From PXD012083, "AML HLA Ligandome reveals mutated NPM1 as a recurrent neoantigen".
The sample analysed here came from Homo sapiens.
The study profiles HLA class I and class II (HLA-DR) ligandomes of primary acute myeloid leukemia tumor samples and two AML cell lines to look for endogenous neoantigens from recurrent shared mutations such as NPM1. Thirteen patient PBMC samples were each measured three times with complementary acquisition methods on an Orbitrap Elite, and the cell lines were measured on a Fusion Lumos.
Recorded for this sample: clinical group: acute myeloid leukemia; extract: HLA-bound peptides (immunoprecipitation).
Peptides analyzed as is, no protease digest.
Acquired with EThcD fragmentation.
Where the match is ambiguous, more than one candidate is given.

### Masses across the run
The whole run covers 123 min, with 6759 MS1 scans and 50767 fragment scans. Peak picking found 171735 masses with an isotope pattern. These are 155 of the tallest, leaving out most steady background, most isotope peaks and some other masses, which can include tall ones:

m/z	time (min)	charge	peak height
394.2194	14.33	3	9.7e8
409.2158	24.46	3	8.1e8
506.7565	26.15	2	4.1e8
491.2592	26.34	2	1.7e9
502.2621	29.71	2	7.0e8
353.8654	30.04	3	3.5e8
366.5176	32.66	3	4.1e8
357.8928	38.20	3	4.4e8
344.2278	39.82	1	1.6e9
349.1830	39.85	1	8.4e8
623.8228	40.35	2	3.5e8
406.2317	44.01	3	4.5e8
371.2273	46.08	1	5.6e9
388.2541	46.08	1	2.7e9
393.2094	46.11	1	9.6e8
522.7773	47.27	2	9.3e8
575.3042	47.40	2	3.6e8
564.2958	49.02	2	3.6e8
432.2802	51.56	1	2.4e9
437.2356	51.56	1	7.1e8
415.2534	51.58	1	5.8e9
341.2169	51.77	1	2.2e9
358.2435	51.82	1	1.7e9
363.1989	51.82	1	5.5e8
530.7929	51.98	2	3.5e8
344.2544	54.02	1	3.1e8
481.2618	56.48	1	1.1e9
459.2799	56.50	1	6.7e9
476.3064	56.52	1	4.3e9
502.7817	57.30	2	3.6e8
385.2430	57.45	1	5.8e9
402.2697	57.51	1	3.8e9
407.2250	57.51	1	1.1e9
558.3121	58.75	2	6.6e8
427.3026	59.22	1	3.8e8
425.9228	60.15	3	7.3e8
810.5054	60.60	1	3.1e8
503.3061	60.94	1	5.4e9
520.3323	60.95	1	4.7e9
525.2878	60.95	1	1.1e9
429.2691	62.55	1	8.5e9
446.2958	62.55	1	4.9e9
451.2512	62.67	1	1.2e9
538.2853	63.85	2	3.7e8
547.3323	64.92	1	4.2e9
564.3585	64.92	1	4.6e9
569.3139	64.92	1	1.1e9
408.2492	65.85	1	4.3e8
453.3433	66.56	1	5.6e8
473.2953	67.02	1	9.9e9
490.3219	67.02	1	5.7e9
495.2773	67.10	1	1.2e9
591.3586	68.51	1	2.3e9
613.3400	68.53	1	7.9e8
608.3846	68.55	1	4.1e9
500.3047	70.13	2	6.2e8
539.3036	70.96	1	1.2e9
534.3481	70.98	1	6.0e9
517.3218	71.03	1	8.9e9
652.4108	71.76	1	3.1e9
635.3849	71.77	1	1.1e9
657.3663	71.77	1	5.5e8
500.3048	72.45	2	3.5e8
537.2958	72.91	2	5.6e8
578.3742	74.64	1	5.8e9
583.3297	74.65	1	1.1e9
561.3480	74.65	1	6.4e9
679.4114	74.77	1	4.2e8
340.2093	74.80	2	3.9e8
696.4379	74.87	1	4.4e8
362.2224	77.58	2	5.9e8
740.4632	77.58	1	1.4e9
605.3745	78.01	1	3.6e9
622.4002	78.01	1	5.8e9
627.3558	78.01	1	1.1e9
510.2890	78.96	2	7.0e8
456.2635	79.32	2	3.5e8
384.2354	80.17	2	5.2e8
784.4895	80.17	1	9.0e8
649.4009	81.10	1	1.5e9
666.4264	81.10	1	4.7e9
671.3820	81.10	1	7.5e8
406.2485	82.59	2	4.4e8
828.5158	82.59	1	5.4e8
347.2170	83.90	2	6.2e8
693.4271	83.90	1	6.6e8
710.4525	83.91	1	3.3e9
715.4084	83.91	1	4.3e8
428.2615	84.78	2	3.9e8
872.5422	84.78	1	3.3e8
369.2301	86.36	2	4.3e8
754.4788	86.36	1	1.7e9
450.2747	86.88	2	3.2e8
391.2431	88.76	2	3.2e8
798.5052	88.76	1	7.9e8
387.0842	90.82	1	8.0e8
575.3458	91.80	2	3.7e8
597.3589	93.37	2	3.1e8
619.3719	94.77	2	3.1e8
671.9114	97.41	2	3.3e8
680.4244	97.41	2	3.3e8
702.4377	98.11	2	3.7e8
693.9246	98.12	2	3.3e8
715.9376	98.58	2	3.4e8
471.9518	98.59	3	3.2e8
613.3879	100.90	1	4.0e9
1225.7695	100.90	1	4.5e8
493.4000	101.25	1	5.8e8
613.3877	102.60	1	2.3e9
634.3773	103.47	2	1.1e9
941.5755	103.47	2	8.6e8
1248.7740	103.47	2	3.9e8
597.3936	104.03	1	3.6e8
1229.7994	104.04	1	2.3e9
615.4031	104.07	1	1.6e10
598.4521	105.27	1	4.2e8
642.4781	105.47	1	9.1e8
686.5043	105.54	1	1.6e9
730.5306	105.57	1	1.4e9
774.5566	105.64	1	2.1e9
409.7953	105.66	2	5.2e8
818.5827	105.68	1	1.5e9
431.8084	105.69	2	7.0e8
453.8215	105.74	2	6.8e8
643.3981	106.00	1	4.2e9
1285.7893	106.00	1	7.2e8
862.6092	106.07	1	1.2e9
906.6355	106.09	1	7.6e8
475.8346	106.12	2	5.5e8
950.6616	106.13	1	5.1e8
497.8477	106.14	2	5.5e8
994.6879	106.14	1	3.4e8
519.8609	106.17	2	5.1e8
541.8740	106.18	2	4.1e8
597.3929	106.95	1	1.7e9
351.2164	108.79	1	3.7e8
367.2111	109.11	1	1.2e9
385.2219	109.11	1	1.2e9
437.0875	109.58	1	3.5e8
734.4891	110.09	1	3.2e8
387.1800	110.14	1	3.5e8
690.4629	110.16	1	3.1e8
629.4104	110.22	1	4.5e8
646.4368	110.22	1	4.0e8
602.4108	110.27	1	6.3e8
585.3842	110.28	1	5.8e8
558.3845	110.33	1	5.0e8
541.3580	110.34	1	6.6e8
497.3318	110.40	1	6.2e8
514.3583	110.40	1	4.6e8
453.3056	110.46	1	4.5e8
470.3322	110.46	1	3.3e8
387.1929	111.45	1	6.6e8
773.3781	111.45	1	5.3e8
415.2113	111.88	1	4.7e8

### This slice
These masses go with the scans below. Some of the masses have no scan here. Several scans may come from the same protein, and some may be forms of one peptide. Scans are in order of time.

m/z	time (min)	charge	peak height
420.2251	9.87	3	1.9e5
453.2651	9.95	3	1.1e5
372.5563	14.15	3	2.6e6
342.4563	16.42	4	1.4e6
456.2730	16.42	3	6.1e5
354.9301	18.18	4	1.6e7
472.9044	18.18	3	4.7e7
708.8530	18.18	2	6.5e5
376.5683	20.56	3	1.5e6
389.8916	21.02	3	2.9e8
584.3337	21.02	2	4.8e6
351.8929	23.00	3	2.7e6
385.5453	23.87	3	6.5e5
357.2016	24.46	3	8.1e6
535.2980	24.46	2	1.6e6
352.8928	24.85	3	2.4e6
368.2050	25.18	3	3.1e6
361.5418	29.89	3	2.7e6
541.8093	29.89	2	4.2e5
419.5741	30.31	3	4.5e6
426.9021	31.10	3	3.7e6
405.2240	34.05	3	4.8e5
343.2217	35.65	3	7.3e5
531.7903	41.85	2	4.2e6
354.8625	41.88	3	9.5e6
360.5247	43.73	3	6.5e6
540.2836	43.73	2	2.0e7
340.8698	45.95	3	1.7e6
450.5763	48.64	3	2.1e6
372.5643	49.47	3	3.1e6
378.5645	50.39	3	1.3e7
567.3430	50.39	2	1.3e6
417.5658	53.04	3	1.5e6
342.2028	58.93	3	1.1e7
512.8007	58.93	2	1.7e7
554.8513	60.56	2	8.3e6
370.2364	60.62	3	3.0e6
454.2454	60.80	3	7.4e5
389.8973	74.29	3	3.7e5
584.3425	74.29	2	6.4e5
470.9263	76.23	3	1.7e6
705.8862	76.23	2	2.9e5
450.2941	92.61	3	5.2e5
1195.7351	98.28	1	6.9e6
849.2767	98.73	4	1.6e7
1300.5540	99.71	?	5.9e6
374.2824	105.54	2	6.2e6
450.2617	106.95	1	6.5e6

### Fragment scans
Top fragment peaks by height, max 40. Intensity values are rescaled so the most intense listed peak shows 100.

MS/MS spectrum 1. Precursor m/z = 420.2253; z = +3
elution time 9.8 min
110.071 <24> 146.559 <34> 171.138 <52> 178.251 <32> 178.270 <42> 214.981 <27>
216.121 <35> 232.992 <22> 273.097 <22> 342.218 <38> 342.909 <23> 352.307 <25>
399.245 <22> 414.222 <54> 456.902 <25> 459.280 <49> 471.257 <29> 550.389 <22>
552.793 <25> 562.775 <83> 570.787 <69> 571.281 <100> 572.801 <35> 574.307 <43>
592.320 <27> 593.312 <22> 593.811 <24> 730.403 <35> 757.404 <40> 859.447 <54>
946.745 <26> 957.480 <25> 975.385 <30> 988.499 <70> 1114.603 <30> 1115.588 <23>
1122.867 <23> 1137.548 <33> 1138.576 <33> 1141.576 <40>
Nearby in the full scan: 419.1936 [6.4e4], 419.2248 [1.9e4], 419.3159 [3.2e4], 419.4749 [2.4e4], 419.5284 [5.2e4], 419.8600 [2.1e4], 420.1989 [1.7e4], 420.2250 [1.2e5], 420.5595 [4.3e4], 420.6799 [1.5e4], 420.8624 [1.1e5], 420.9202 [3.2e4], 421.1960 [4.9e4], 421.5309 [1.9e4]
Top candidate: ERRDREERL
Confidence: 0.99
Other contenders: n/a
From: Casein kinase I isoform delta (CSNK1D, P48730)
Peaks accounted for:
  414.222 p-H2O^3
  459.280 c3
  572.801 c8^2
  574.307 c4
  730.403 c5
  859.447 c6
  957.480 z7
  988.499 c7
  1114.603 z8+H

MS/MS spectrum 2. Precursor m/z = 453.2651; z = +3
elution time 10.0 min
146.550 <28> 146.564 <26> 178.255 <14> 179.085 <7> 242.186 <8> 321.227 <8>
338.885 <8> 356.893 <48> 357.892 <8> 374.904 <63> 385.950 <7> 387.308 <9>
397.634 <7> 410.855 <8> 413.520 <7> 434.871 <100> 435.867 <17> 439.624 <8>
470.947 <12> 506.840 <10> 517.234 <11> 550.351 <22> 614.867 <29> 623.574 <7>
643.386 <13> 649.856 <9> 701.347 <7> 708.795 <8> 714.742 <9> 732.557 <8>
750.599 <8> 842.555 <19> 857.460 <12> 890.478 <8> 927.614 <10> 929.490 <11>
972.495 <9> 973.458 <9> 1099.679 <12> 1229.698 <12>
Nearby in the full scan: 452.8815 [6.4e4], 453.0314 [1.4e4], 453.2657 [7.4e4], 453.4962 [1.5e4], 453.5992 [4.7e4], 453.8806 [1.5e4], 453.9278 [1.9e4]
Top candidate: LKKDRIAKEEGA
Confidence: 0.99
Other contenders: n/a
From: Large ribosomal subunit protein uL3 (RPL3, P39023)
Peaks accounted for:
  242.186 b2
  387.308 c3
  517.234 z5
  550.351 c9^2
  614.867 c10^2
  643.386 c11^2
  701.347 z7
  842.555 c7
  857.460 z8
  972.495 z9
  1099.679 c9

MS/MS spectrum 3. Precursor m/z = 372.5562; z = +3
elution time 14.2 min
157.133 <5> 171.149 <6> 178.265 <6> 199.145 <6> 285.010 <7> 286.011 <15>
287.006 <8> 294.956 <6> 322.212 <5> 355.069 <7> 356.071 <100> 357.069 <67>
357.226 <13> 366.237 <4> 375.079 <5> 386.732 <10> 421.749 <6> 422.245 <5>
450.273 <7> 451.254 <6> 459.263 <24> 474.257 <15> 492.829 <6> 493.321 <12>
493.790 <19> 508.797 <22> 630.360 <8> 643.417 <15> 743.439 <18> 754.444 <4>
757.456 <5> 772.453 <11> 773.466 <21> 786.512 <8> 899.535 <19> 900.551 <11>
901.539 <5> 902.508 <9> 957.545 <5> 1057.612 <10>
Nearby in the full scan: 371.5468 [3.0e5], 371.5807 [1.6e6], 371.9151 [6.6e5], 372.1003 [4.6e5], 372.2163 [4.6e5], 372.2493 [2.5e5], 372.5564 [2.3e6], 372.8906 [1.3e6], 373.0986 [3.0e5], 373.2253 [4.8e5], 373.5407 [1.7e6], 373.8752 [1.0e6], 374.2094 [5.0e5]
Top candidate: VVEERIRSK
Confidence: 0.99
Other contenders: n/a
From: Telomere length regulation protein TEL2 homolog (TELO2, Q9Y4R8)
Peaks accounted for:
  171.149 a2
  199.145 b2
  322.212 z5^2
  357.226 internal-IRS
  386.732 z6^2
  450.273 c7^2
  451.254 z7^2
  459.263 y7^2
  474.257 c4
  493.790 c8^2
  508.797 y8^2
  630.360 c5
  643.417 z5
  743.439 c6
  772.453 z6
  773.466 z6+H
  899.535 c7
  902.508 z7+H

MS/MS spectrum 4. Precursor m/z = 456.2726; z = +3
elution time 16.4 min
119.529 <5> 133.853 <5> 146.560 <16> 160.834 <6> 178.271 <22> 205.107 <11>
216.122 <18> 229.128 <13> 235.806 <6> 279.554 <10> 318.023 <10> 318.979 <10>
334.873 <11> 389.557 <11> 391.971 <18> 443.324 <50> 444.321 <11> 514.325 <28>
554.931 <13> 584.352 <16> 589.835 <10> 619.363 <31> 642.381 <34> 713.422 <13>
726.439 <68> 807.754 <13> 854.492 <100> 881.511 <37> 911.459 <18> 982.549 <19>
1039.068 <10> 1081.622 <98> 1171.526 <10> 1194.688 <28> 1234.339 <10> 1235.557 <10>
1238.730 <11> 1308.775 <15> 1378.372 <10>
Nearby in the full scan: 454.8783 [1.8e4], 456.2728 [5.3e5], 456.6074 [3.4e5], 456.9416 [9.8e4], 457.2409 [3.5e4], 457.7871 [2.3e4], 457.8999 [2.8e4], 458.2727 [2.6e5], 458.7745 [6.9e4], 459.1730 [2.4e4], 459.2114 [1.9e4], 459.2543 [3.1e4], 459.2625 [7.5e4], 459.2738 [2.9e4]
Top candidate: RLRDPAQQVRK
Confidence: 0.99
Other contenders: n/a
From: Condensin complex subunit 1 (NCAPD2, Q15021)
Peaks accounted for:
  443.324 c3
  514.325 z4
  619.363 c10^2
  642.381 z5
  713.422 z6
  726.439 c6
  854.492 c7
  982.549 c8
  1081.622 c9
  1194.688 z10

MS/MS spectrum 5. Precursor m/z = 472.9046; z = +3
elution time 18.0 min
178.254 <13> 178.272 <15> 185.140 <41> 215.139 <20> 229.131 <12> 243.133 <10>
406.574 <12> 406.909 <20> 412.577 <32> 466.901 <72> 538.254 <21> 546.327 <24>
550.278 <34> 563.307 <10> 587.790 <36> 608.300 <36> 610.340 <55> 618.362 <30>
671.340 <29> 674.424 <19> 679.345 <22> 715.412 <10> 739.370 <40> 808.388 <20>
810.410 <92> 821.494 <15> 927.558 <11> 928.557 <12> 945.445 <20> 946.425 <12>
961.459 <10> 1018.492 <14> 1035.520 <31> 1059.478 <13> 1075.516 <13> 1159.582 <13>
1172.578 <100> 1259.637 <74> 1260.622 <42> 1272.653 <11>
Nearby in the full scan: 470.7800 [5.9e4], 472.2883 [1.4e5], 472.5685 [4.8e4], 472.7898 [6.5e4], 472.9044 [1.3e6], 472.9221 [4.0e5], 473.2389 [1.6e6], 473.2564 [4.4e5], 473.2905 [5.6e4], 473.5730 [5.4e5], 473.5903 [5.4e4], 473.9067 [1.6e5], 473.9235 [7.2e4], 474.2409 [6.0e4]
Top candidate: EIVGGHEAQPHSR
Confidence: 0.99
Other contenders: n/a
From: Myeloblastin (PRTN3, P24158)
Peaks accounted for:
  215.139 a2
  243.133 b2
  466.901 p-H2O^3
  538.254 y10^2
  587.790 y11^2
  608.300 z5
  610.340 c6
  679.345 z6
  739.370 c7
  808.388 z7
  810.410 c8
  945.445 z8
  961.459 y8
  1018.492 b10
  1035.520 c10
  1059.478 z10
  1075.516 y10
  1172.578 c11

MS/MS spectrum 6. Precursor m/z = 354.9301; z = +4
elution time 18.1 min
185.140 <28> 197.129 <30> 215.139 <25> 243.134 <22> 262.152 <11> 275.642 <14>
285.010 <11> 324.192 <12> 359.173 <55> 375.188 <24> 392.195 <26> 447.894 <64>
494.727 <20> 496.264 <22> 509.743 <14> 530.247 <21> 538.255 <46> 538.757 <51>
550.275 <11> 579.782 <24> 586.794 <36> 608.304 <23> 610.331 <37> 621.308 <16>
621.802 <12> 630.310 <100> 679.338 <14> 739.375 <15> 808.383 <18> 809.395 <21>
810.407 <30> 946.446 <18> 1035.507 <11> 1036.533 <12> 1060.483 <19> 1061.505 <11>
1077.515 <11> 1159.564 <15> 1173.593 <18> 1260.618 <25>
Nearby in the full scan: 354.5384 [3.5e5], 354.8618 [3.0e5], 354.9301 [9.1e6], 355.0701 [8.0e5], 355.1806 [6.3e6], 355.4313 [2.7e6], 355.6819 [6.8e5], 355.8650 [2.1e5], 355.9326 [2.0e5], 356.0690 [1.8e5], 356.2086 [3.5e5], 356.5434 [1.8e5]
Same neutral mass as scan 5, in a different charge state and at about the same time. Recurring here: that scan's b2, c6, c7, c8, y10^2, z5, z6 and z7.
Top candidate: EIVGGHEAQPHSR
Confidence: 0.99
Other contenders: n/a
From: Myeloblastin (PRTN3, P24158)
Peaks accounted for:
  215.139 a2
  243.134 b2
  262.152 y2
  324.192 b3-H2O
  359.173 y10^3
  392.195 y11^3
  496.264 y4
  530.247 z10^2
  538.255 y10^2
  538.757 y10^2 iso1
  579.782 z11^2
  586.794 c11^2
  608.304 z5
  610.331 c6
  621.802 b12^2
  630.310 c12^2
  679.338 z6
  739.375 c7
  808.383 z7
  809.395 z7+H
  810.407 c8
  946.446 z8+H
  1159.564 z11+H

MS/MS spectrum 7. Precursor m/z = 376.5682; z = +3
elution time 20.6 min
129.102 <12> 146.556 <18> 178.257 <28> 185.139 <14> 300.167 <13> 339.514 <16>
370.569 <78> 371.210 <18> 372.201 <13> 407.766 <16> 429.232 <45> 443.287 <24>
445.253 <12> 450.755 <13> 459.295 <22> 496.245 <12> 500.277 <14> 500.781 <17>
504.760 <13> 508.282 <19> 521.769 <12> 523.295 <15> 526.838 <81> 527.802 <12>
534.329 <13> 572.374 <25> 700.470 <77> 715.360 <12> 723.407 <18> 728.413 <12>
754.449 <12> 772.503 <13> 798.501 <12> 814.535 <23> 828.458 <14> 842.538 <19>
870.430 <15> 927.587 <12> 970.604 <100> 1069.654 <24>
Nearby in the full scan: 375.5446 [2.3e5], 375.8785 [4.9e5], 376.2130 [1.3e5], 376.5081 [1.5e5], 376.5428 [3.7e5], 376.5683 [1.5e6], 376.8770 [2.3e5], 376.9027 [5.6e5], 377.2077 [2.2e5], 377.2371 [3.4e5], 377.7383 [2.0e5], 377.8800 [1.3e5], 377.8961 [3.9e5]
Top candidate: EIAKLKAAQR
Confidence: 0.99
Other contenders: n/a
From: Kinesin-like protein KIF14 (KIF14, Q15058)
Peaks accounted for:
  370.569 p-H2O^3
  407.766 y7^2
  429.232 z4
  443.287 y8^2
  445.253 y4
  459.295 c4
  572.374 c5
  700.470 c6
  798.501 z7
  814.535 y7
  842.538 c8
  970.604 c9

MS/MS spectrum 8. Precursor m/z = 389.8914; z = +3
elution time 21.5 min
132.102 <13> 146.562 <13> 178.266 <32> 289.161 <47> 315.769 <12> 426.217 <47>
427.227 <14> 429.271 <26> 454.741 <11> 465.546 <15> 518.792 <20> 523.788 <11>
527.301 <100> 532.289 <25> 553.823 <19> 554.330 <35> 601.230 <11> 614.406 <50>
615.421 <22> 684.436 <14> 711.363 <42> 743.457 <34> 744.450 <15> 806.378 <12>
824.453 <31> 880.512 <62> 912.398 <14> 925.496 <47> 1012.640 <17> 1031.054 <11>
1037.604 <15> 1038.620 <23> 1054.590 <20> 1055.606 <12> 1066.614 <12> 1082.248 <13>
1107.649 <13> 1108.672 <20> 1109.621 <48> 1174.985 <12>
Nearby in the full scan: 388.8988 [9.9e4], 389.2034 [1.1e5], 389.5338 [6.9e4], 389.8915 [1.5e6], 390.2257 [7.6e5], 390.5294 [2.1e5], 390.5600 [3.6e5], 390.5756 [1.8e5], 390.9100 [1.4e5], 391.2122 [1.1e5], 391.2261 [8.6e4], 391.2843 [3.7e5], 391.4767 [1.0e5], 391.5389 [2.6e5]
Top candidate: DRHERITKL
Confidence: 0.99
Other contenders: n/a
From: Vacuolar protein sorting-associated protein 51 homolog (VPS51, Q9UID3)
Peaks accounted for:
  132.102 y1
  289.161 c2
  426.217 c3
  454.741 b7^2
  518.792 b8^2
  527.301 c8^2
  614.406 z5
  615.421 z5+H
  711.363 c5
  743.457 z6
  824.453 c6
  880.512 z7
  925.496 c7

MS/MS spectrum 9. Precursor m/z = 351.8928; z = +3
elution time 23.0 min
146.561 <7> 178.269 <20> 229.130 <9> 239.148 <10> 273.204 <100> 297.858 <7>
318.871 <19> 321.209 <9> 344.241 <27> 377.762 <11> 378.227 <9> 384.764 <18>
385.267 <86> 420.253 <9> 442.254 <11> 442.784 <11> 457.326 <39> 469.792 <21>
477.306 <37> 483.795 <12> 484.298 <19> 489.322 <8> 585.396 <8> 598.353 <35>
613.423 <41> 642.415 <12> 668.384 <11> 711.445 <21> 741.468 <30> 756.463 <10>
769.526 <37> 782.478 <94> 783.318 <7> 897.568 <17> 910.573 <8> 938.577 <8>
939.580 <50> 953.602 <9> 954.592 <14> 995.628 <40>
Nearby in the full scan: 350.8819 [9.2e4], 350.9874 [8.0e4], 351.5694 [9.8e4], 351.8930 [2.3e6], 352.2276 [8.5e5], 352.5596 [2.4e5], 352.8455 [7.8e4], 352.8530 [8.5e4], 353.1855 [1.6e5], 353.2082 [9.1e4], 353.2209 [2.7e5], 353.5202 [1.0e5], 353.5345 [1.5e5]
Top candidate: VRALRRSPV
Confidence: 0.99
Other contenders: n/a
From: rRNA methyltransferase 3, mitochondrial (MRM3, Q9HC36)
Peaks accounted for:
  239.148 b2-NH3
  273.204 c2
  318.871 y8^3
  344.241 c3
  385.267 c6^2
  442.254 z4
  457.326 c4
  469.792 z8^2
  477.306 c8^2
  598.353 z5
  613.423 c5
  711.445 z6
  769.526 c6
  782.478 z7
  938.577 z8
  939.580 z8+H
  953.602 c8
  954.592 y8

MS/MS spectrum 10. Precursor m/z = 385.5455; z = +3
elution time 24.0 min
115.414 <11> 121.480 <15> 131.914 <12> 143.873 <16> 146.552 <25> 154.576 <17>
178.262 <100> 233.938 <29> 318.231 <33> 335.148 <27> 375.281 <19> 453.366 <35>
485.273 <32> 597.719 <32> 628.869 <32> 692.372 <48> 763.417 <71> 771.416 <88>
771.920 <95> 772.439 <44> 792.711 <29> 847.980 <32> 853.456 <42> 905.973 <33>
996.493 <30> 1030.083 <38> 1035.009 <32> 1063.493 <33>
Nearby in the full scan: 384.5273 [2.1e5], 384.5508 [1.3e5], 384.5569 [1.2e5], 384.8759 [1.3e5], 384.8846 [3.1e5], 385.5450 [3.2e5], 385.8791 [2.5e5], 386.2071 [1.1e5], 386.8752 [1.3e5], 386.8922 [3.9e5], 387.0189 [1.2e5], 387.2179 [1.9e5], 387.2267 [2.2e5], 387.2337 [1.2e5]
Top candidate: unidentified

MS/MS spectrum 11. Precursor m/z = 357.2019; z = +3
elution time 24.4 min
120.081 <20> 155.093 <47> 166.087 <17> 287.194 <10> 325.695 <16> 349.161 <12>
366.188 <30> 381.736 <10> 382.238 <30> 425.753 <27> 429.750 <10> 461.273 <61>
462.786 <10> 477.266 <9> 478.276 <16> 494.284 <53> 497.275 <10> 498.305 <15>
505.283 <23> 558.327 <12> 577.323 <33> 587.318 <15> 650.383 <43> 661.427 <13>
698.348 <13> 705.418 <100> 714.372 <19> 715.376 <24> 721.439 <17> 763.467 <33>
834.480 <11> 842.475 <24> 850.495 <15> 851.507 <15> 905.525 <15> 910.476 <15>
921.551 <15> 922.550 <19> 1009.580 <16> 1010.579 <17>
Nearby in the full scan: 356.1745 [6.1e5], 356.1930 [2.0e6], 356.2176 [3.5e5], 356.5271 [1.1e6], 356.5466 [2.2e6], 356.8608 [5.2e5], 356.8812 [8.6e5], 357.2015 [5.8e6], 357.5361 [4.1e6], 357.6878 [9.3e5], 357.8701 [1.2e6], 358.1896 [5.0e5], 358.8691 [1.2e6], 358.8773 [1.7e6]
Top candidate: NPHKRISAF
Confidence: 0.99
Other contenders: n/a
From: Cyclin-dependent kinase 4 (CDK4, P11802)
Peaks accounted for:
  120.081 imm(F)
  166.087 y1
  325.695 c5^2
  349.161 b3
  366.188 c3
  382.238 c6^2
  425.753 c7^2
  429.750 y7^2
  461.273 c8^2
  478.276 y8^2
  494.284 c4
  577.323 z5
  650.383 c5
  705.418 z6
  721.439 y6
  763.467 c6
  842.475 z7
  850.495 c7

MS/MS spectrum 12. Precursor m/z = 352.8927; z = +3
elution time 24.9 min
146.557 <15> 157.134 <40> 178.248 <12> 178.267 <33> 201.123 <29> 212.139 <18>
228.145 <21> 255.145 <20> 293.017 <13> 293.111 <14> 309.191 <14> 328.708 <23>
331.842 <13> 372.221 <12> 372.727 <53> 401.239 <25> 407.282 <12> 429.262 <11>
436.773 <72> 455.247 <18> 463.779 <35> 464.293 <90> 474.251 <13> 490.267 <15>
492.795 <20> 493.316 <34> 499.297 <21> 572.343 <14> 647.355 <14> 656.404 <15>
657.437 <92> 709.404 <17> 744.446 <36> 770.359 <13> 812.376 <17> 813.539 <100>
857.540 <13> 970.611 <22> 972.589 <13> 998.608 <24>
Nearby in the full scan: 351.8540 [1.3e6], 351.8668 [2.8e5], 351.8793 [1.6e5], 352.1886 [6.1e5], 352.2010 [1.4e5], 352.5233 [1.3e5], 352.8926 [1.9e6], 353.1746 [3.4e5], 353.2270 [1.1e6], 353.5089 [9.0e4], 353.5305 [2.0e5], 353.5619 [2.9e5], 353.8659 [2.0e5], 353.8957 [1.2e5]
Top candidate: ALLSRVRNK
Confidence: 0.99
Other contenders: n/a
From: F-box/WD repeat-containing protein 5 (FBXW5, Q969U6)
Peaks accounted for:
  157.134 a2
  201.123 z3^2
  328.708 z5^2
  372.221 z6^2
  401.239 z3
  436.773 y7^2
  464.293 c8^2
  493.316 y8^2
  499.297 y4-NH3
  656.404 z5
  657.437 c6
  744.446 z6+H
  813.539 c7
  970.611 z8+H

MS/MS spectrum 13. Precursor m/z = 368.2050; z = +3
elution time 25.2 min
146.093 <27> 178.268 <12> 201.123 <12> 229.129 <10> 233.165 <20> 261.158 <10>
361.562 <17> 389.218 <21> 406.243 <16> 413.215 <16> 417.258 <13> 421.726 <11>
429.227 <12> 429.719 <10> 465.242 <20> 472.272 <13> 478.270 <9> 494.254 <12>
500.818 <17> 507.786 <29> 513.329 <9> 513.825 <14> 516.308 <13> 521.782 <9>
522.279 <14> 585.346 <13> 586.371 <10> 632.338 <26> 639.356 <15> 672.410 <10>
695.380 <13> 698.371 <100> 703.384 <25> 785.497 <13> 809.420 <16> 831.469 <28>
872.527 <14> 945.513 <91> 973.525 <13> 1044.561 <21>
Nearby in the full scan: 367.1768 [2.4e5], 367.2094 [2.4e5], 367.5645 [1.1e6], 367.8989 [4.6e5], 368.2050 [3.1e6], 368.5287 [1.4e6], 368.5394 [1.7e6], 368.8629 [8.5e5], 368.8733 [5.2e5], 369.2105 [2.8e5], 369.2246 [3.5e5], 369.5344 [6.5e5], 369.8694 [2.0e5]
Top candidate: FIQEPAKNR
Confidence: 0.99
Other contenders: n/a
From: Protein arginine N-methyltransferase 5 (PRMT5, O14744)
Peaks accounted for:
  201.123 z3^2
  233.165 a2
  261.158 b2
  389.218 b3
  406.243 c3
  413.215 y7-NH3^2
  417.258 y3
  421.726 y7^2
  472.272 z4
  478.270 y8^2
  585.346 y5
  632.338 c5
  698.371 z6
  703.384 c6
  831.469 c7
  945.513 c8

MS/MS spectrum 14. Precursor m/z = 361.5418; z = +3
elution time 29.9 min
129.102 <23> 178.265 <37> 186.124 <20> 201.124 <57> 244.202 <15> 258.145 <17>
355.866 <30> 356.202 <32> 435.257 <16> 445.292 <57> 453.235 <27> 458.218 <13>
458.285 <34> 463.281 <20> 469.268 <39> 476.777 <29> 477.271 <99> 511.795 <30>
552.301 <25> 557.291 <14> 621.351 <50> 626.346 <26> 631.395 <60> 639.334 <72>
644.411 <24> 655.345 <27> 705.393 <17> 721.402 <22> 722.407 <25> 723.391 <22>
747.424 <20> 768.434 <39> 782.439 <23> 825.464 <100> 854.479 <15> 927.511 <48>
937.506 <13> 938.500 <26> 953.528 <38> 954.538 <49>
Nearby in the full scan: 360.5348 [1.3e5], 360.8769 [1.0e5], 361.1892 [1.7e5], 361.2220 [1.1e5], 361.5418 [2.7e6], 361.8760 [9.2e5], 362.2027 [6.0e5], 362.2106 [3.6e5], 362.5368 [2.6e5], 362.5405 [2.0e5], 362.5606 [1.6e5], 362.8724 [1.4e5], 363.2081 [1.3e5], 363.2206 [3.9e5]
Top candidate: KLWSVHGQK
Confidence: 0.99
Other contenders: n/a
From: Cell division control protein 45 homolog (CDC45, O75419)
Peaks accounted for:
  129.102 y1-H2O
  258.145 y2-NH3
  355.866 p-NH3^3
  356.202 p-NH3^3 iso1
  445.292 c3
  453.235 z4
  477.271 c8^2
  552.301 z5
  631.395 c5
  639.334 z6
  655.345 y6
  825.464 c7
  937.506 y8-NH3
  938.500 z8
  953.528 c8

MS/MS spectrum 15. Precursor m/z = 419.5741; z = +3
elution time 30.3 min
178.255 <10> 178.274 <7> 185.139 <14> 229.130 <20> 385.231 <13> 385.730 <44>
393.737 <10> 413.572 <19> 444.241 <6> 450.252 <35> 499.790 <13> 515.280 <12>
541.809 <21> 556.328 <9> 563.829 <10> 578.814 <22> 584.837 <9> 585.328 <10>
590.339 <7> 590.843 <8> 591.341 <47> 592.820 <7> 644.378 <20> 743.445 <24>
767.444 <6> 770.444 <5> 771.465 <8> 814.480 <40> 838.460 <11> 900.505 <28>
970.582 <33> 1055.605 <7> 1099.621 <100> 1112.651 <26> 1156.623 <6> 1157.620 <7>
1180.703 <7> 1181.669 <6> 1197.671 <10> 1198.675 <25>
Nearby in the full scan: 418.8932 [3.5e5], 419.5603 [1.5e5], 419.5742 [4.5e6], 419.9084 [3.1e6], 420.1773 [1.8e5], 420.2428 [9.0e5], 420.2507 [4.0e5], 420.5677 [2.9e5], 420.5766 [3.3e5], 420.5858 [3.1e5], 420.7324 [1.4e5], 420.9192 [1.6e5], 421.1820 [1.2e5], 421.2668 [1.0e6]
Top candidate: EIVERVARER
Confidence: 0.99
Other contenders: n/a
From: Vacuolar protein sorting-associated protein 51 homolog (VPS51, Q9UID3)
Peaks accounted for:
  385.231 y6-NH3^2
  385.730 z6^2
  393.737 y6^2
  413.572 p-H2O^3
  444.241 z3
  450.252 z7^2
  499.790 z8^2
  515.280 z4
  541.809 b9^2
  556.328 z9^2
  644.378 c5
  743.445 c6
  770.444 z6
  771.465 z6+H
  814.480 c7
  900.505 z7+H
  970.582 c8
  1099.621 c9
  1112.651 z9+H

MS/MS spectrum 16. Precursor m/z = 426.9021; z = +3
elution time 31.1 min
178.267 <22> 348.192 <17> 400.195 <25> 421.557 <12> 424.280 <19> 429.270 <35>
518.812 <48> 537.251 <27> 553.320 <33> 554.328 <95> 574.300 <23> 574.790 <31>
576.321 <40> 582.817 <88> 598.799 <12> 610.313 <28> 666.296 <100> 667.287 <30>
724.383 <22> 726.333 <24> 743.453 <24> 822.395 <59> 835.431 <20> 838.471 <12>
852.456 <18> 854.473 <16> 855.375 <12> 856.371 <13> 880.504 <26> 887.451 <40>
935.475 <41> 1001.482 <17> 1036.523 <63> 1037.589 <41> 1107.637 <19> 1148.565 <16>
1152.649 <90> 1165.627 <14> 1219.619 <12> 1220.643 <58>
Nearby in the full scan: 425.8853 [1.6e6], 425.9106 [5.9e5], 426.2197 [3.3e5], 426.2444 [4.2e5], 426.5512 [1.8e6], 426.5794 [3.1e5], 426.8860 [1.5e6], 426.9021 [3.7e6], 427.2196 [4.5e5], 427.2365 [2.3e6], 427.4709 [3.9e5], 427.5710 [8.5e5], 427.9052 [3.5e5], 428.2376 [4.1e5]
Compared with scan 8, the neutral mass is about 111.03 Da heavier. Shared peaks include scan 8's z6 and z7. Shifted by that mass, divided by the ion's charge: that scan's b8^2 to 574.300 (b9^2 here), c2 to 400.195 (c3 here), c3 to 537.251 (c4 here), c5 to 822.395 (c6 here), c6 to 935.475 (c7 here).
Top candidate: (pyro)-QDRHERITKL
Confidence: 0.99
Other contenders: n/a
From: Vacuolar protein sorting-associated protein 51 homolog (VPS51, Q9UID3)
Peaks accounted for:
  400.195 c3
  518.812 z8^2
  537.251 c4
  574.300 b9^2
  576.321 z9^2
  582.817 c9^2
  666.296 c5
  743.453 z6
  822.395 c6
  880.504 z7
  935.475 c7
  1001.482 b8-H2O
  1036.523 c8
  1152.649 z9+H

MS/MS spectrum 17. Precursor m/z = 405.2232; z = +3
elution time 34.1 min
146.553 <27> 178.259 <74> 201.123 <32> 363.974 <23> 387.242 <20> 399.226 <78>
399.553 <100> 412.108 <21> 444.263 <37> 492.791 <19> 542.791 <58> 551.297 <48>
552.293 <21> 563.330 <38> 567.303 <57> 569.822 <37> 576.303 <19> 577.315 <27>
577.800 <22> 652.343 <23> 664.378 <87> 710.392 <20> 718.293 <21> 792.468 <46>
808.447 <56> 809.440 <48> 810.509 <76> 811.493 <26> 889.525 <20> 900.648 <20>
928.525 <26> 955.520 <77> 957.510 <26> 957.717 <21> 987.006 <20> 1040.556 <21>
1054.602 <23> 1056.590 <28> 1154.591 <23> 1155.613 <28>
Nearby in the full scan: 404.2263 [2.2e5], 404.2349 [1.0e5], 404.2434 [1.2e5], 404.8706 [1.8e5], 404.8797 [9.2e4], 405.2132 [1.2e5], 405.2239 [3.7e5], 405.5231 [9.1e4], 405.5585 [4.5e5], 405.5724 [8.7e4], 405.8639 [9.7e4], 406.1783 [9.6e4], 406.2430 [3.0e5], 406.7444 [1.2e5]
Top candidate: EIFRTKYEK
Confidence: 0.99
Other contenders: n/a
From: Annexin A6 (ANXA6, P08133)
Peaks accounted for:
  399.226 p-H2O^3
  399.553 p-NH3^3
  542.791 c8^2
  551.297 z4
  563.330 c4
  567.303 y4
  652.343 z5
  664.378 c5
  792.468 c6
  808.447 z6
  955.520 c7

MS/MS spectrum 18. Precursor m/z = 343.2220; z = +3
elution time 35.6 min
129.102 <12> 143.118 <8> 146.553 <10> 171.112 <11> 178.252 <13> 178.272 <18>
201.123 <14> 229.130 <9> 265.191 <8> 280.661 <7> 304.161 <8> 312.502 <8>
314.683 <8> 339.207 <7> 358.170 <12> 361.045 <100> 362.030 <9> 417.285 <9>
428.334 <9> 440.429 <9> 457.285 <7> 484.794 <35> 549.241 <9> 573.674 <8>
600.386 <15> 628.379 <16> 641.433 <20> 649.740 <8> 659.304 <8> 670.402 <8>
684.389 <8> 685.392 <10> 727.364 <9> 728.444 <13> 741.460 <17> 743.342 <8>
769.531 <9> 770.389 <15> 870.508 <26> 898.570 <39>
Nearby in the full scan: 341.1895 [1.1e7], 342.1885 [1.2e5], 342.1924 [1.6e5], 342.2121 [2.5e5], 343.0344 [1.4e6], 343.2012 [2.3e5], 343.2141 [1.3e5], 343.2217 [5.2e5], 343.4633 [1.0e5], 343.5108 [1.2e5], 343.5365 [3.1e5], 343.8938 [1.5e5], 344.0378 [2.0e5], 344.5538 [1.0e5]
Top candidate: LVAQVIKEK
Confidence: 0.99
Other contenders: n/a
From: Bridge-like lipid transfer protein family member 2 (BLTP2, Q14667)
Peaks accounted for:
  129.102 y1-H2O
  600.386 z5
  641.433 c6
  728.444 z6
  769.531 c7
  898.570 c8

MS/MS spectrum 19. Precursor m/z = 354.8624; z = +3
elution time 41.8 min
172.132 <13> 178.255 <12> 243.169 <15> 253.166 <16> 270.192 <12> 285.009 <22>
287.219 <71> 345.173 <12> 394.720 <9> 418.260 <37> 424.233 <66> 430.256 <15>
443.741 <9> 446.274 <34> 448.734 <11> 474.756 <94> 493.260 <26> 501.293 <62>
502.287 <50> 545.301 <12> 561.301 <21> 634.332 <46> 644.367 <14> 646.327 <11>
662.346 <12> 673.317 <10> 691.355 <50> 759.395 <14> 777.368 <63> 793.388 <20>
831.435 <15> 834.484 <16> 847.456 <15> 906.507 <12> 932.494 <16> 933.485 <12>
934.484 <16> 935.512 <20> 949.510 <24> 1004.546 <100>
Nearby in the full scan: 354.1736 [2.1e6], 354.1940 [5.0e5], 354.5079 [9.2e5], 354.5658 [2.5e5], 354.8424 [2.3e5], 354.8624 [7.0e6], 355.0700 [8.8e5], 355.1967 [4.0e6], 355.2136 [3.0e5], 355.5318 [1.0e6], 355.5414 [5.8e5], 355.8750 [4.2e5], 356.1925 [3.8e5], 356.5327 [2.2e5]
Top candidate: IRMTDGRTL
Confidence: 0.99
Other contenders: n/a
From: N-alpha-acetyltransferase 38, NatC auxiliary subunit (NAA38, Q9BRA0)
Peaks accounted for:
  253.166 b2-NH3
  270.192 b2
  287.219 c2
  418.260 c3
  424.233 c7^2
  430.256 z4
  446.274 y4
  474.756 c8^2
  502.287 b4
  561.301 y5
  634.332 c5
  646.327 z6
  662.346 y6
  691.355 c6
  777.368 z7
  793.388 y7
  847.456 c7
  934.484 z8+H

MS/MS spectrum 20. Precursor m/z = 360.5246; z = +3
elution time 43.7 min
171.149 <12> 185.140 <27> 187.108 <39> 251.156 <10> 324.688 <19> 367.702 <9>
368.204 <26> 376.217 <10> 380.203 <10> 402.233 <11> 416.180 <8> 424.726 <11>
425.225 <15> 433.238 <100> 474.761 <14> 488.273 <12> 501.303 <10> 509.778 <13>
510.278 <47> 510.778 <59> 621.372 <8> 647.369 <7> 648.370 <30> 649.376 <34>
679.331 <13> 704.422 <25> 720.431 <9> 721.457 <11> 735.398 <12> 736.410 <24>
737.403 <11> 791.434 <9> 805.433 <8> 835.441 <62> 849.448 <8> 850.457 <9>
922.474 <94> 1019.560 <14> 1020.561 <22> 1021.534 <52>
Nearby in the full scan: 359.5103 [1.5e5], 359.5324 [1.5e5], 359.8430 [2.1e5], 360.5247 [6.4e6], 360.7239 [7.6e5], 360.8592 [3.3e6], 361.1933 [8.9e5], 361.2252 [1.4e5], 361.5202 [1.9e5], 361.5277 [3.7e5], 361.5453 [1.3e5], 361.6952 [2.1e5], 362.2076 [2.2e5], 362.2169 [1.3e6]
Top candidate: DVNSFVRSR
Confidence: 0.99
Other contenders: n/a
From: Condensin complex subunit 1 (NCAPD2, Q15021)
Peaks accounted for:
  187.108 a2
  251.156 z4^2
  324.688 z5^2
  367.702 y6-NH3^2
  368.204 z6^2
  376.217 y6^2
  402.233 z3
  416.180 b4
  424.726 y7-NH3^2
  425.225 z7^2
  433.238 y7^2
  474.761 z8^2
  501.303 z4
  647.369 y5-NH3
  648.370 z5
  649.376 z5+H
  679.331 c6
  735.398 z6
  736.410 z6+H
  835.441 c7
  849.448 z7
  850.457 z7+H
  922.474 c8

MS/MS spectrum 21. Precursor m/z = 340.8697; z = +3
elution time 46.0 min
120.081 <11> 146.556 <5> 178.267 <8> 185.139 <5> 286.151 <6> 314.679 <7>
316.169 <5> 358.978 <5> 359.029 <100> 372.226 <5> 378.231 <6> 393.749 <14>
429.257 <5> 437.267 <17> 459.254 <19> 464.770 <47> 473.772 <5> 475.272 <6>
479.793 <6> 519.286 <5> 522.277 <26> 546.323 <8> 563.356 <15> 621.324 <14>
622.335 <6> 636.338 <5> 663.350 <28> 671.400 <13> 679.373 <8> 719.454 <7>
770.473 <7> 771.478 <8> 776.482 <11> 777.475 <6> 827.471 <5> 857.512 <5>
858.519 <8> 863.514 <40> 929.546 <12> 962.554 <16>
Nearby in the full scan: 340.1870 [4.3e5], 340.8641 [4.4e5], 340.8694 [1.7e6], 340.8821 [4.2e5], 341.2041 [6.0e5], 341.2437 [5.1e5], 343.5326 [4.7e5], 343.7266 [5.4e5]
Top candidate: FSVLVRGSR
Confidence: 0.99
Other contenders: n/a
From: 18S rRNA (guanine-N(7))-methyltransferase (BUD23, O43709)
Peaks accounted for:
  120.081 imm(F)
  316.169 b3-H2O
  393.749 y7^2
  429.257 z8^2
  437.267 y8^2
  459.254 z4
  475.272 y4
  546.323 b5
  563.356 c5
  671.400 z6
  719.454 c6
  770.473 z7
  771.478 z7+H
  776.482 c7
  857.512 z8
  858.519 z8+H
  863.514 c8

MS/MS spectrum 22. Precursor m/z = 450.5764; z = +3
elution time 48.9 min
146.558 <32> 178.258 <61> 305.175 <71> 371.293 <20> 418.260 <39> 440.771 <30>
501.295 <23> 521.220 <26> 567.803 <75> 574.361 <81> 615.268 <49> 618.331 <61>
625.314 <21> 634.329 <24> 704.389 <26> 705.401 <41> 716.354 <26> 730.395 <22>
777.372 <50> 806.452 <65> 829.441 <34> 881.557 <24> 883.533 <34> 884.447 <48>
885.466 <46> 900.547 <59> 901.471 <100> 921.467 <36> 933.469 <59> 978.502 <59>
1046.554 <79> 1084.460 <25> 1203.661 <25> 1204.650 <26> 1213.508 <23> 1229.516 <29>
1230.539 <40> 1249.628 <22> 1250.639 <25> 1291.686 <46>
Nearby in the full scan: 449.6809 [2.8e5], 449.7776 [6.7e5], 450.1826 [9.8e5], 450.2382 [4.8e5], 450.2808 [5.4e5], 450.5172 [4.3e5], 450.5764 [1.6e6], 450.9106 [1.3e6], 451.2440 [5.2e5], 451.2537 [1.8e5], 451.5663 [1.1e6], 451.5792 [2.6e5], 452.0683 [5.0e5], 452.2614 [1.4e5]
Compared with scan 19, the neutral mass is about 287.14 Da heavier. Recurring here: that scan's z7. Shifted by that mass, divided by the ion's charge: scan 19's c2 to 574.361 (c4 here), c3 to 705.401 (c5 here), c5 to 921.467 (c7 here), c6 to 978.502 (c8 here), c7^2 to 567.803 (c9^2 here).
Top candidate: MRIRMTDGRTL
Confidence: 0.99
Other contenders: n/a
From: N-alpha-acetyltransferase 38, NatC auxiliary subunit (NAA38, Q9BRA0)
Peaks accounted for:
  305.175 c2
  418.260 c3
  567.803 c9^2
  574.361 c4
  618.331 c10^2
  704.389 c5-H
  705.401 c5
  777.372 z7
  806.452 c6
  921.467 c7
  933.469 z8
  978.502 c8
  1046.554 z9
  1203.661 z10+H

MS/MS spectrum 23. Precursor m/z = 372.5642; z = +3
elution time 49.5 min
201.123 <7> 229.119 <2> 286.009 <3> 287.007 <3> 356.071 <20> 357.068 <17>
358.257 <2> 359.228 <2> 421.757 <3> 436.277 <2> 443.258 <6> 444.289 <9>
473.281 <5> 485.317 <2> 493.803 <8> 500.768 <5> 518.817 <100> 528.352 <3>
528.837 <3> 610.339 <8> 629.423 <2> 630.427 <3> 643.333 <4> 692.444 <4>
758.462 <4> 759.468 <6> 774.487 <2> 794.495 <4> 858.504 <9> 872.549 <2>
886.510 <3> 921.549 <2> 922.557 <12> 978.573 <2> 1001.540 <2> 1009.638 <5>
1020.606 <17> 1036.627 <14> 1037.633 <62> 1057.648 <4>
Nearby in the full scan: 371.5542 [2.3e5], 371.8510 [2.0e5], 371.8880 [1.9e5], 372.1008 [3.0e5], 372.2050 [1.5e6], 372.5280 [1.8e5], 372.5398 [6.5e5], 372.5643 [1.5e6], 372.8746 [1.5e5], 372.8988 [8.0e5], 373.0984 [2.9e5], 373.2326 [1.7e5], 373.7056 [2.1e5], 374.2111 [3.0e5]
Top candidate: DIIETLRKK
Confidence: 0.90
Other contenders: n/a
From: Myocyte-specific enhancer factor 2D (MEF2D, Q14814)
Peaks accounted for:
  201.123 a2
  229.119 b2
  359.228 c3
  436.277 z7^2
  444.289 y7^2
  493.803 c8^2
  629.423 z5
  630.427 z5+H
  758.462 z6
  759.468 z6+H
  774.487 y6
  858.504 c7

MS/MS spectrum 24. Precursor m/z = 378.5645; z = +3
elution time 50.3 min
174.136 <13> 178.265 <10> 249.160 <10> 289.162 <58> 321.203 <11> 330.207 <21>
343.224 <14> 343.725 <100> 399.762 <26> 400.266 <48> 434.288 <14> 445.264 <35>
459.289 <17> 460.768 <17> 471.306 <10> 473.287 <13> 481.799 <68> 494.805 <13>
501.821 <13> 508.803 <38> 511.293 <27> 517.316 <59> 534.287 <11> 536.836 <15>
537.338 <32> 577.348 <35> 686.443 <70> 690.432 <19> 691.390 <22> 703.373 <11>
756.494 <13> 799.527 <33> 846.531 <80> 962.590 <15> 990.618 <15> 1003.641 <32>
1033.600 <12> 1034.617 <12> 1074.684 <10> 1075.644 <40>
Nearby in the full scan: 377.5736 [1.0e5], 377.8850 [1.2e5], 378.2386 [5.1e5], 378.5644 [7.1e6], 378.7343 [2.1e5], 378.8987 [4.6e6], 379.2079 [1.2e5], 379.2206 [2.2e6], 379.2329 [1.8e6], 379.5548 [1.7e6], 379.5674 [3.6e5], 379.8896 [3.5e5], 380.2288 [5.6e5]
Top candidate: DRRIKLYAV
Confidence: 0.99
Other contenders: n/a
From: Protein arginine N-methyltransferase 5 (PRMT5, O14744)
Peaks accounted for:
  289.162 c2
  343.725 c5^2
  400.266 c6^2
  445.264 c3
  473.287 b7^2
  481.799 c7^2
  501.821 z8^2
  508.803 b8^2
  517.316 c8^2
  577.348 z5
  686.443 c5
  690.432 z6
  799.527 c6
  846.531 z7
  962.590 c7
  1003.641 z8+H

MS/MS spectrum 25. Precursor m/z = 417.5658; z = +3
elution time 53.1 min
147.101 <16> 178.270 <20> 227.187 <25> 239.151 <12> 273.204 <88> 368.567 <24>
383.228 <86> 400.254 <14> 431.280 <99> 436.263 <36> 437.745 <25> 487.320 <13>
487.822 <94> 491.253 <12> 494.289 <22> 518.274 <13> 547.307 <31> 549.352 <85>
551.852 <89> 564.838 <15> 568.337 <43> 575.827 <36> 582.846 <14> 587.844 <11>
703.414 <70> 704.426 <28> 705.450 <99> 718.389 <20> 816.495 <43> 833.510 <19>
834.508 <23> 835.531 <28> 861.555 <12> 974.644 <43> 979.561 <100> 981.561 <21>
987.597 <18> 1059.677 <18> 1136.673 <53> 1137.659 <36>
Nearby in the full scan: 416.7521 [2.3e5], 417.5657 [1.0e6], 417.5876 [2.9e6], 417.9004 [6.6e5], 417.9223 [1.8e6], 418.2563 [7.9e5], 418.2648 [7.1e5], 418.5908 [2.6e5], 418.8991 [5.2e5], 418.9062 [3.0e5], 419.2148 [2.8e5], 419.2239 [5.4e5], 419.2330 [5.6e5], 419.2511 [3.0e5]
Top candidate: MRYLHRIYV
Confidence: 0.80
Other contenders: n/a
From: Monoacylglycerol lipase ABHD2 (ABHD2, P08910), if the peptide is right
Peaks accounted for:
  437.745 c6^2
  494.289 c7^2
  575.827 c8^2
  718.389 c5

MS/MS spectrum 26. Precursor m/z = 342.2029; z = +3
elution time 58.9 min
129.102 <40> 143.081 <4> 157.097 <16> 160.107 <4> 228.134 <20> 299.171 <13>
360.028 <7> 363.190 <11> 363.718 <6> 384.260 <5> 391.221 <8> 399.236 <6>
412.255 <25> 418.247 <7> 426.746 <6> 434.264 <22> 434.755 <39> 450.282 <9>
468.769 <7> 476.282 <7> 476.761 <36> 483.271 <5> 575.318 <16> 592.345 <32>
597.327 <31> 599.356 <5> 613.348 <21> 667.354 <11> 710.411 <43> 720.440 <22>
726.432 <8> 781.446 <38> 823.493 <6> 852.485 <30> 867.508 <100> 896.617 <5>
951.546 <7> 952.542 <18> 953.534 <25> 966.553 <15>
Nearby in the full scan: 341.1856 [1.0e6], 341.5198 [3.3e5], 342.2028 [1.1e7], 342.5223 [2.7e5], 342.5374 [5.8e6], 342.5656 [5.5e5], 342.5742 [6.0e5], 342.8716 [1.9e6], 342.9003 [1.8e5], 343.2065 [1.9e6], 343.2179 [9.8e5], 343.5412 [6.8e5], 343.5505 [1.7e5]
Top candidate: GVAALYKFR
Confidence: 0.99
Other contenders: n/a
From: Cytochrome c oxidase subunit 6C (COX6C, P09669)
Peaks accounted for:
  129.102 a2
  143.081 internal-AA
  157.097 b2
  228.134 b3
  299.171 b4
  363.718 y5^2
  384.260 a5
  399.236 y6^2
  412.255 b5
  426.746 z7^2
  434.264 z3
  434.755 y7^2
  450.282 y3
  476.282 z8^2
  575.318 b6
  592.345 c6
  597.327 z4
  613.348 y4
  710.411 z5
  720.440 c7
  726.432 y5
  781.446 z6
  852.485 z7
  867.508 c8
  951.546 z8

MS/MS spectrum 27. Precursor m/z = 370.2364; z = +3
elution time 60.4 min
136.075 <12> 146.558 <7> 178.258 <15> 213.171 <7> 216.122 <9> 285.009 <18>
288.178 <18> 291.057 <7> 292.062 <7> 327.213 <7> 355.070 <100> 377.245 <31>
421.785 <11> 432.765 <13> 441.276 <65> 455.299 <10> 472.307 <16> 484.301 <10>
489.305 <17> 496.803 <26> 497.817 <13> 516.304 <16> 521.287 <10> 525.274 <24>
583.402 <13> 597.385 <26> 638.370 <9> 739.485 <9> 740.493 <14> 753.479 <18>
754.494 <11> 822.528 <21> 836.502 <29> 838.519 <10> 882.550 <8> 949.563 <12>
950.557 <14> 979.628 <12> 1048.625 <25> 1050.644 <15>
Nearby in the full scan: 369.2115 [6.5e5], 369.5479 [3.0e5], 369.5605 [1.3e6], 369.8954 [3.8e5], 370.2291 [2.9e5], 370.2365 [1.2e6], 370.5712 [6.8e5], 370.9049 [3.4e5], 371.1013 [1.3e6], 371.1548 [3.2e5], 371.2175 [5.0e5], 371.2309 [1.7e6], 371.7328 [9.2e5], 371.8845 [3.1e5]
Top candidate: NRVPLRQLL
Confidence: 0.99
Other contenders: n/a
From: F-box/LRR-repeat protein 15 (FBXL15, Q9H469)
Peaks accounted for:
  288.178 c2
  377.245 c6^2
  432.765 b7^2
  441.276 c7^2
  484.301 c4
  489.305 b8^2
  497.817 c8^2
  597.385 c5
  739.485 y6
  753.479 c6
  822.528 z7

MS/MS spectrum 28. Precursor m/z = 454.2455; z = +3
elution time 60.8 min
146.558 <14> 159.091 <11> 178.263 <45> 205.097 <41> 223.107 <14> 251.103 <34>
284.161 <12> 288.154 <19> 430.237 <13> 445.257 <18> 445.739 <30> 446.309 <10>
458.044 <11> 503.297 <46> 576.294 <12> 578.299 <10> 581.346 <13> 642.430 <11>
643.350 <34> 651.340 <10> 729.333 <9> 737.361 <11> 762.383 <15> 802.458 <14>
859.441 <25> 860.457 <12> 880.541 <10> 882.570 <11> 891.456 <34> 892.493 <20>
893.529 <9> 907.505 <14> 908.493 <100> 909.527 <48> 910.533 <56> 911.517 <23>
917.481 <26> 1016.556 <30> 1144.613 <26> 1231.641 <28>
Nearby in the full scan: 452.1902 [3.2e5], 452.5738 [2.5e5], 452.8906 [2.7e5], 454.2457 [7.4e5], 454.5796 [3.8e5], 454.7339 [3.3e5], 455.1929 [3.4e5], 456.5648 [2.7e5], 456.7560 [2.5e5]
Top candidate: ETVRLWDVQSK
Confidence: 0.99
Other contenders: n/a
From: WD repeat-containing protein 18 (WDR18, Q9BV38)
Peaks accounted for:
  159.091 imm(W)
  445.257 z4
  503.297 c4
  576.294 y5
  581.346 b5-H2O
  762.383 y6
  802.458 c6
  859.441 z7
  860.457 z7+H
  917.481 c7
  1016.556 c8
  1144.613 c9
  1231.641 c10

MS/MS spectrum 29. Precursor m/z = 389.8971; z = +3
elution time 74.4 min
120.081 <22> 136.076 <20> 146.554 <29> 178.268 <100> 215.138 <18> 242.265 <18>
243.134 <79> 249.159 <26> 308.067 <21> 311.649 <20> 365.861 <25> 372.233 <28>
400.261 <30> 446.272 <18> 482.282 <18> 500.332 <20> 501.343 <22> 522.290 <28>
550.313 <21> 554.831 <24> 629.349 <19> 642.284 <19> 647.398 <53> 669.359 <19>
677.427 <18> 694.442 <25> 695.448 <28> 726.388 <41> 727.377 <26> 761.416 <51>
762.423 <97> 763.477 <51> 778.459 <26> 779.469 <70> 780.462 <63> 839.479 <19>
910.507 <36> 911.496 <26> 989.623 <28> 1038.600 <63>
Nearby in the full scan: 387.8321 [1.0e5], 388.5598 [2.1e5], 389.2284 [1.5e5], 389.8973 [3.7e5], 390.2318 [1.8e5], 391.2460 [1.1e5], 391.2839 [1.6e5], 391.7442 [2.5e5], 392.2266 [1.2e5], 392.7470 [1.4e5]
Top candidate: YIIDFGLAKK
Confidence: 0.99
Other contenders: n/a
From: Casein kinase I isoform delta (CSNK1D, P48730) (or a close relative)
Peaks accounted for:
  120.081 imm(F)
  136.076 imm(Y)
  249.159 a2
  372.233 b3-H2O
  446.272 y8^2
  500.332 z5
  501.343 z5+H
  522.290 c4
  647.398 z6
  669.359 c5
  726.388 c6
  761.416 y7-NH3
  762.423 z7
  778.459 y7
  839.479 c7
  910.507 c8
  1038.600 c9

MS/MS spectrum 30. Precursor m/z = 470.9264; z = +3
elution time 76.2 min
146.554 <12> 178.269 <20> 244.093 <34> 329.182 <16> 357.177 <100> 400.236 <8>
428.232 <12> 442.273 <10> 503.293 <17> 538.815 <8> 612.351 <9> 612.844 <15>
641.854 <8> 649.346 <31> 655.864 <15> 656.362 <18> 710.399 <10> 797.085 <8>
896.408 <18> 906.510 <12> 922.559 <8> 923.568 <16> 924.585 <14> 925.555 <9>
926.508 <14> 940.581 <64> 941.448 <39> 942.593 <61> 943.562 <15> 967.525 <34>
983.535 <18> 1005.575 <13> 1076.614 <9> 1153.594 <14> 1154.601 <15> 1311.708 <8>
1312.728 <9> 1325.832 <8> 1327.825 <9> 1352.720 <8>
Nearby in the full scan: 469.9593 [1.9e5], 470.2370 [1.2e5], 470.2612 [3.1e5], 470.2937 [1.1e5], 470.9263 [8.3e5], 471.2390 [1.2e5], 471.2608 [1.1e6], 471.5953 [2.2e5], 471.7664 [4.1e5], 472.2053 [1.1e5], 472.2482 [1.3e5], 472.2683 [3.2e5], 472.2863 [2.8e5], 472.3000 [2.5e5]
Top candidate: IGAWHPARVAFSV
Confidence: 0.99
Other contenders: n/a
From: Large ribosomal subunit protein uL3 (RPL3, P39023)
Peaks accounted for:
  400.236 a4
  428.232 b4
  503.293 c9^2
  538.815 c10^2
  612.351 c11^2
  649.346 y12^2
  655.864 c12^2
  656.362 c12^2 iso1
  906.510 c8
  967.525 z9
  983.535 y9
  1005.575 c9
  1076.614 c10
  1153.594 z10
  1154.601 z10 iso1

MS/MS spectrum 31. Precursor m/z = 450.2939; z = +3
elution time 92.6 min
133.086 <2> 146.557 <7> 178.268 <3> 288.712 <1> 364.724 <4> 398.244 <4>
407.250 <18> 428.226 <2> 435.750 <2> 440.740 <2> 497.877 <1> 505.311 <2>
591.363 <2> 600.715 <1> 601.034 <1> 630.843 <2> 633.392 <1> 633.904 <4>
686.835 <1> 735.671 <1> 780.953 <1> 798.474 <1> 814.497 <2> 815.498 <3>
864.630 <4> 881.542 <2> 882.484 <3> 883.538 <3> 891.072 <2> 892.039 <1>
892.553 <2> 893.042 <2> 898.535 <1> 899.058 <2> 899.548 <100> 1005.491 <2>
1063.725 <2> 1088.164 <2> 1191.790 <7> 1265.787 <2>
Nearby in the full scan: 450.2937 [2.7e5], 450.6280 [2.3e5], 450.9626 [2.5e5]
Top candidate: IIIPVLVVQAQR
Confidence: 0.80
Other contenders: n/a
From: Interferon-induced transmembrane protein 2 (IFITM2, Q01629), if the peptide is right
Peaks accounted for:
  407.250 y7^2
  505.311 y9^2
  864.630 c8
  1063.725 c10
  1191.790 c11

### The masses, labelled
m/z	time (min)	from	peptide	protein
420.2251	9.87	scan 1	ERRDREERL	CSNK1D
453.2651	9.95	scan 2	LKKDRIAKEEGA	RPL3
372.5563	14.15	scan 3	VVEERIRSK	TELO2
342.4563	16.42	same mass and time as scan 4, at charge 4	RLRDPAQQVRK	NCAPD2
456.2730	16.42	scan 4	RLRDPAQQVRK	NCAPD2
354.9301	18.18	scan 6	EIVGGHEAQPHSR	PRTN3
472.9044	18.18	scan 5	EIVGGHEAQPHSR	PRTN3
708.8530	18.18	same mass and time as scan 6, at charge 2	EIVGGHEAQPHSR	PRTN3
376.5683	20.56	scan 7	EIAKLKAAQR	KIF14
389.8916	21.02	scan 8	DRHERITKL	VPS51
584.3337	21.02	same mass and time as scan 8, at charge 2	DRHERITKL	VPS51
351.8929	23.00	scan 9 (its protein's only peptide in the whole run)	VRALRRSPV	MRM3 (rests on one peptide)
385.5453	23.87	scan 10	not assigned	-
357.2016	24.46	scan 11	NPHKRISAF	CDK4
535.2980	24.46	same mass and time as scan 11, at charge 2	NPHKRISAF	CDK4
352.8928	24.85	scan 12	ALLSRVRNK	FBXW5
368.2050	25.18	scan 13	FIQEPAKNR	PRMT5
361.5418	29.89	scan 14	KLWSVHGQK	CDC45
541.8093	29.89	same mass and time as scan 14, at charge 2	KLWSVHGQK	CDC45
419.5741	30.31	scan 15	EIVERVARER	VPS51
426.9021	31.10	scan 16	(pyro)-QDRHERITKL	VPS51
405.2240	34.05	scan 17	EIFRTKYEK	ANXA6
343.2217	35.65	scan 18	LVAQVIKEK	BLTP2
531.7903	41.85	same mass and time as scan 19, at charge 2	IRMTDGRTL	NAA38
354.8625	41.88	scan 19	IRMTDGRTL	NAA38
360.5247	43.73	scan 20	DVNSFVRSR	NCAPD2
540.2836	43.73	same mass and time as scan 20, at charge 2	DVNSFVRSR	NCAPD2
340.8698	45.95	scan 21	FSVLVRGSR	BUD23
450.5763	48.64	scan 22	MRIRMTDGRTL	NAA38
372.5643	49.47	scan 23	DIIETLRKK	MEF2D
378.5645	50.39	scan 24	DRRIKLYAV	PRMT5
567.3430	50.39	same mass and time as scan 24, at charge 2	DRRIKLYAV	PRMT5
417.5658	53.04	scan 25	MRYLHRIYV (uncertain)	ABHD2, if the peptide is right
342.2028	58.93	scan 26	GVAALYKFR	COX6C
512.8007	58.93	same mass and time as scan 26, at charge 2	GVAALYKFR	COX6C
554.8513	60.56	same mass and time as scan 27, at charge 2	NRVPLRQLL	FBXL15
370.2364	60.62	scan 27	NRVPLRQLL	FBXL15
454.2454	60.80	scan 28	ETVRLWDVQSK	WDR18
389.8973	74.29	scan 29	YIIDFGLAKK	CSNK1D (or a close relative)
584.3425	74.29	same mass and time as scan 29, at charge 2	YIIDFGLAKK	CSNK1D (or a close relative)
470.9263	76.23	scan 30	IGAWHPARVAFSV	RPL3
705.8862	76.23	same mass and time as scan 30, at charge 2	IGAWHPARVAFSV	RPL3
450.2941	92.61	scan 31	IIIPVLVVQAQR (uncertain)	IFITM2, if the peptide is right
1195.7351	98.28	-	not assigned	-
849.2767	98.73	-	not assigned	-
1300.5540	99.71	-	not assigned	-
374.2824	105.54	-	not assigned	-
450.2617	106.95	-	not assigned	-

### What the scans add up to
- Scans 1 and 29: 2 peptides of Casein kinase I isoform delta (CSNK1D, P48730). These scans cover residues 146-155 and 307-315 of its 415 residues. 1 of the peptides could also come from a close relative.
- Scans 2 and 30: 2 peptides of Large ribosomal subunit protein uL3 (RPL3, P39023). These scans cover residues 254-266 and 392-403 of its 403 residues.
- Scans 4 and 20: 2 peptides of Condensin complex subunit 1 (NCAPD2, Q15021). These scans cover residues 375-383 and 1100-1110 of its 1401 residues.
- Scans 8, 15 and 16: 3 peptides of Vacuolar protein sorting-associated protein 51 homolog (VPS51, Q9UID3). These scans cover residues 158-167 and 397-406 of its 782 residues.
- Scans 13 and 24: 2 peptides of Protein arginine N-methyltransferase 5 (PRMT5, O14744). These scans cover residues 54-62 and 383-391 of its 637 residues.
- Scans 19 and 22: 2 peptides of N-alpha-acetyltransferase 38, NatC auxiliary subunit (NAA38, Q9BRA0). These scans cover residues 53-63 of its 125 residues.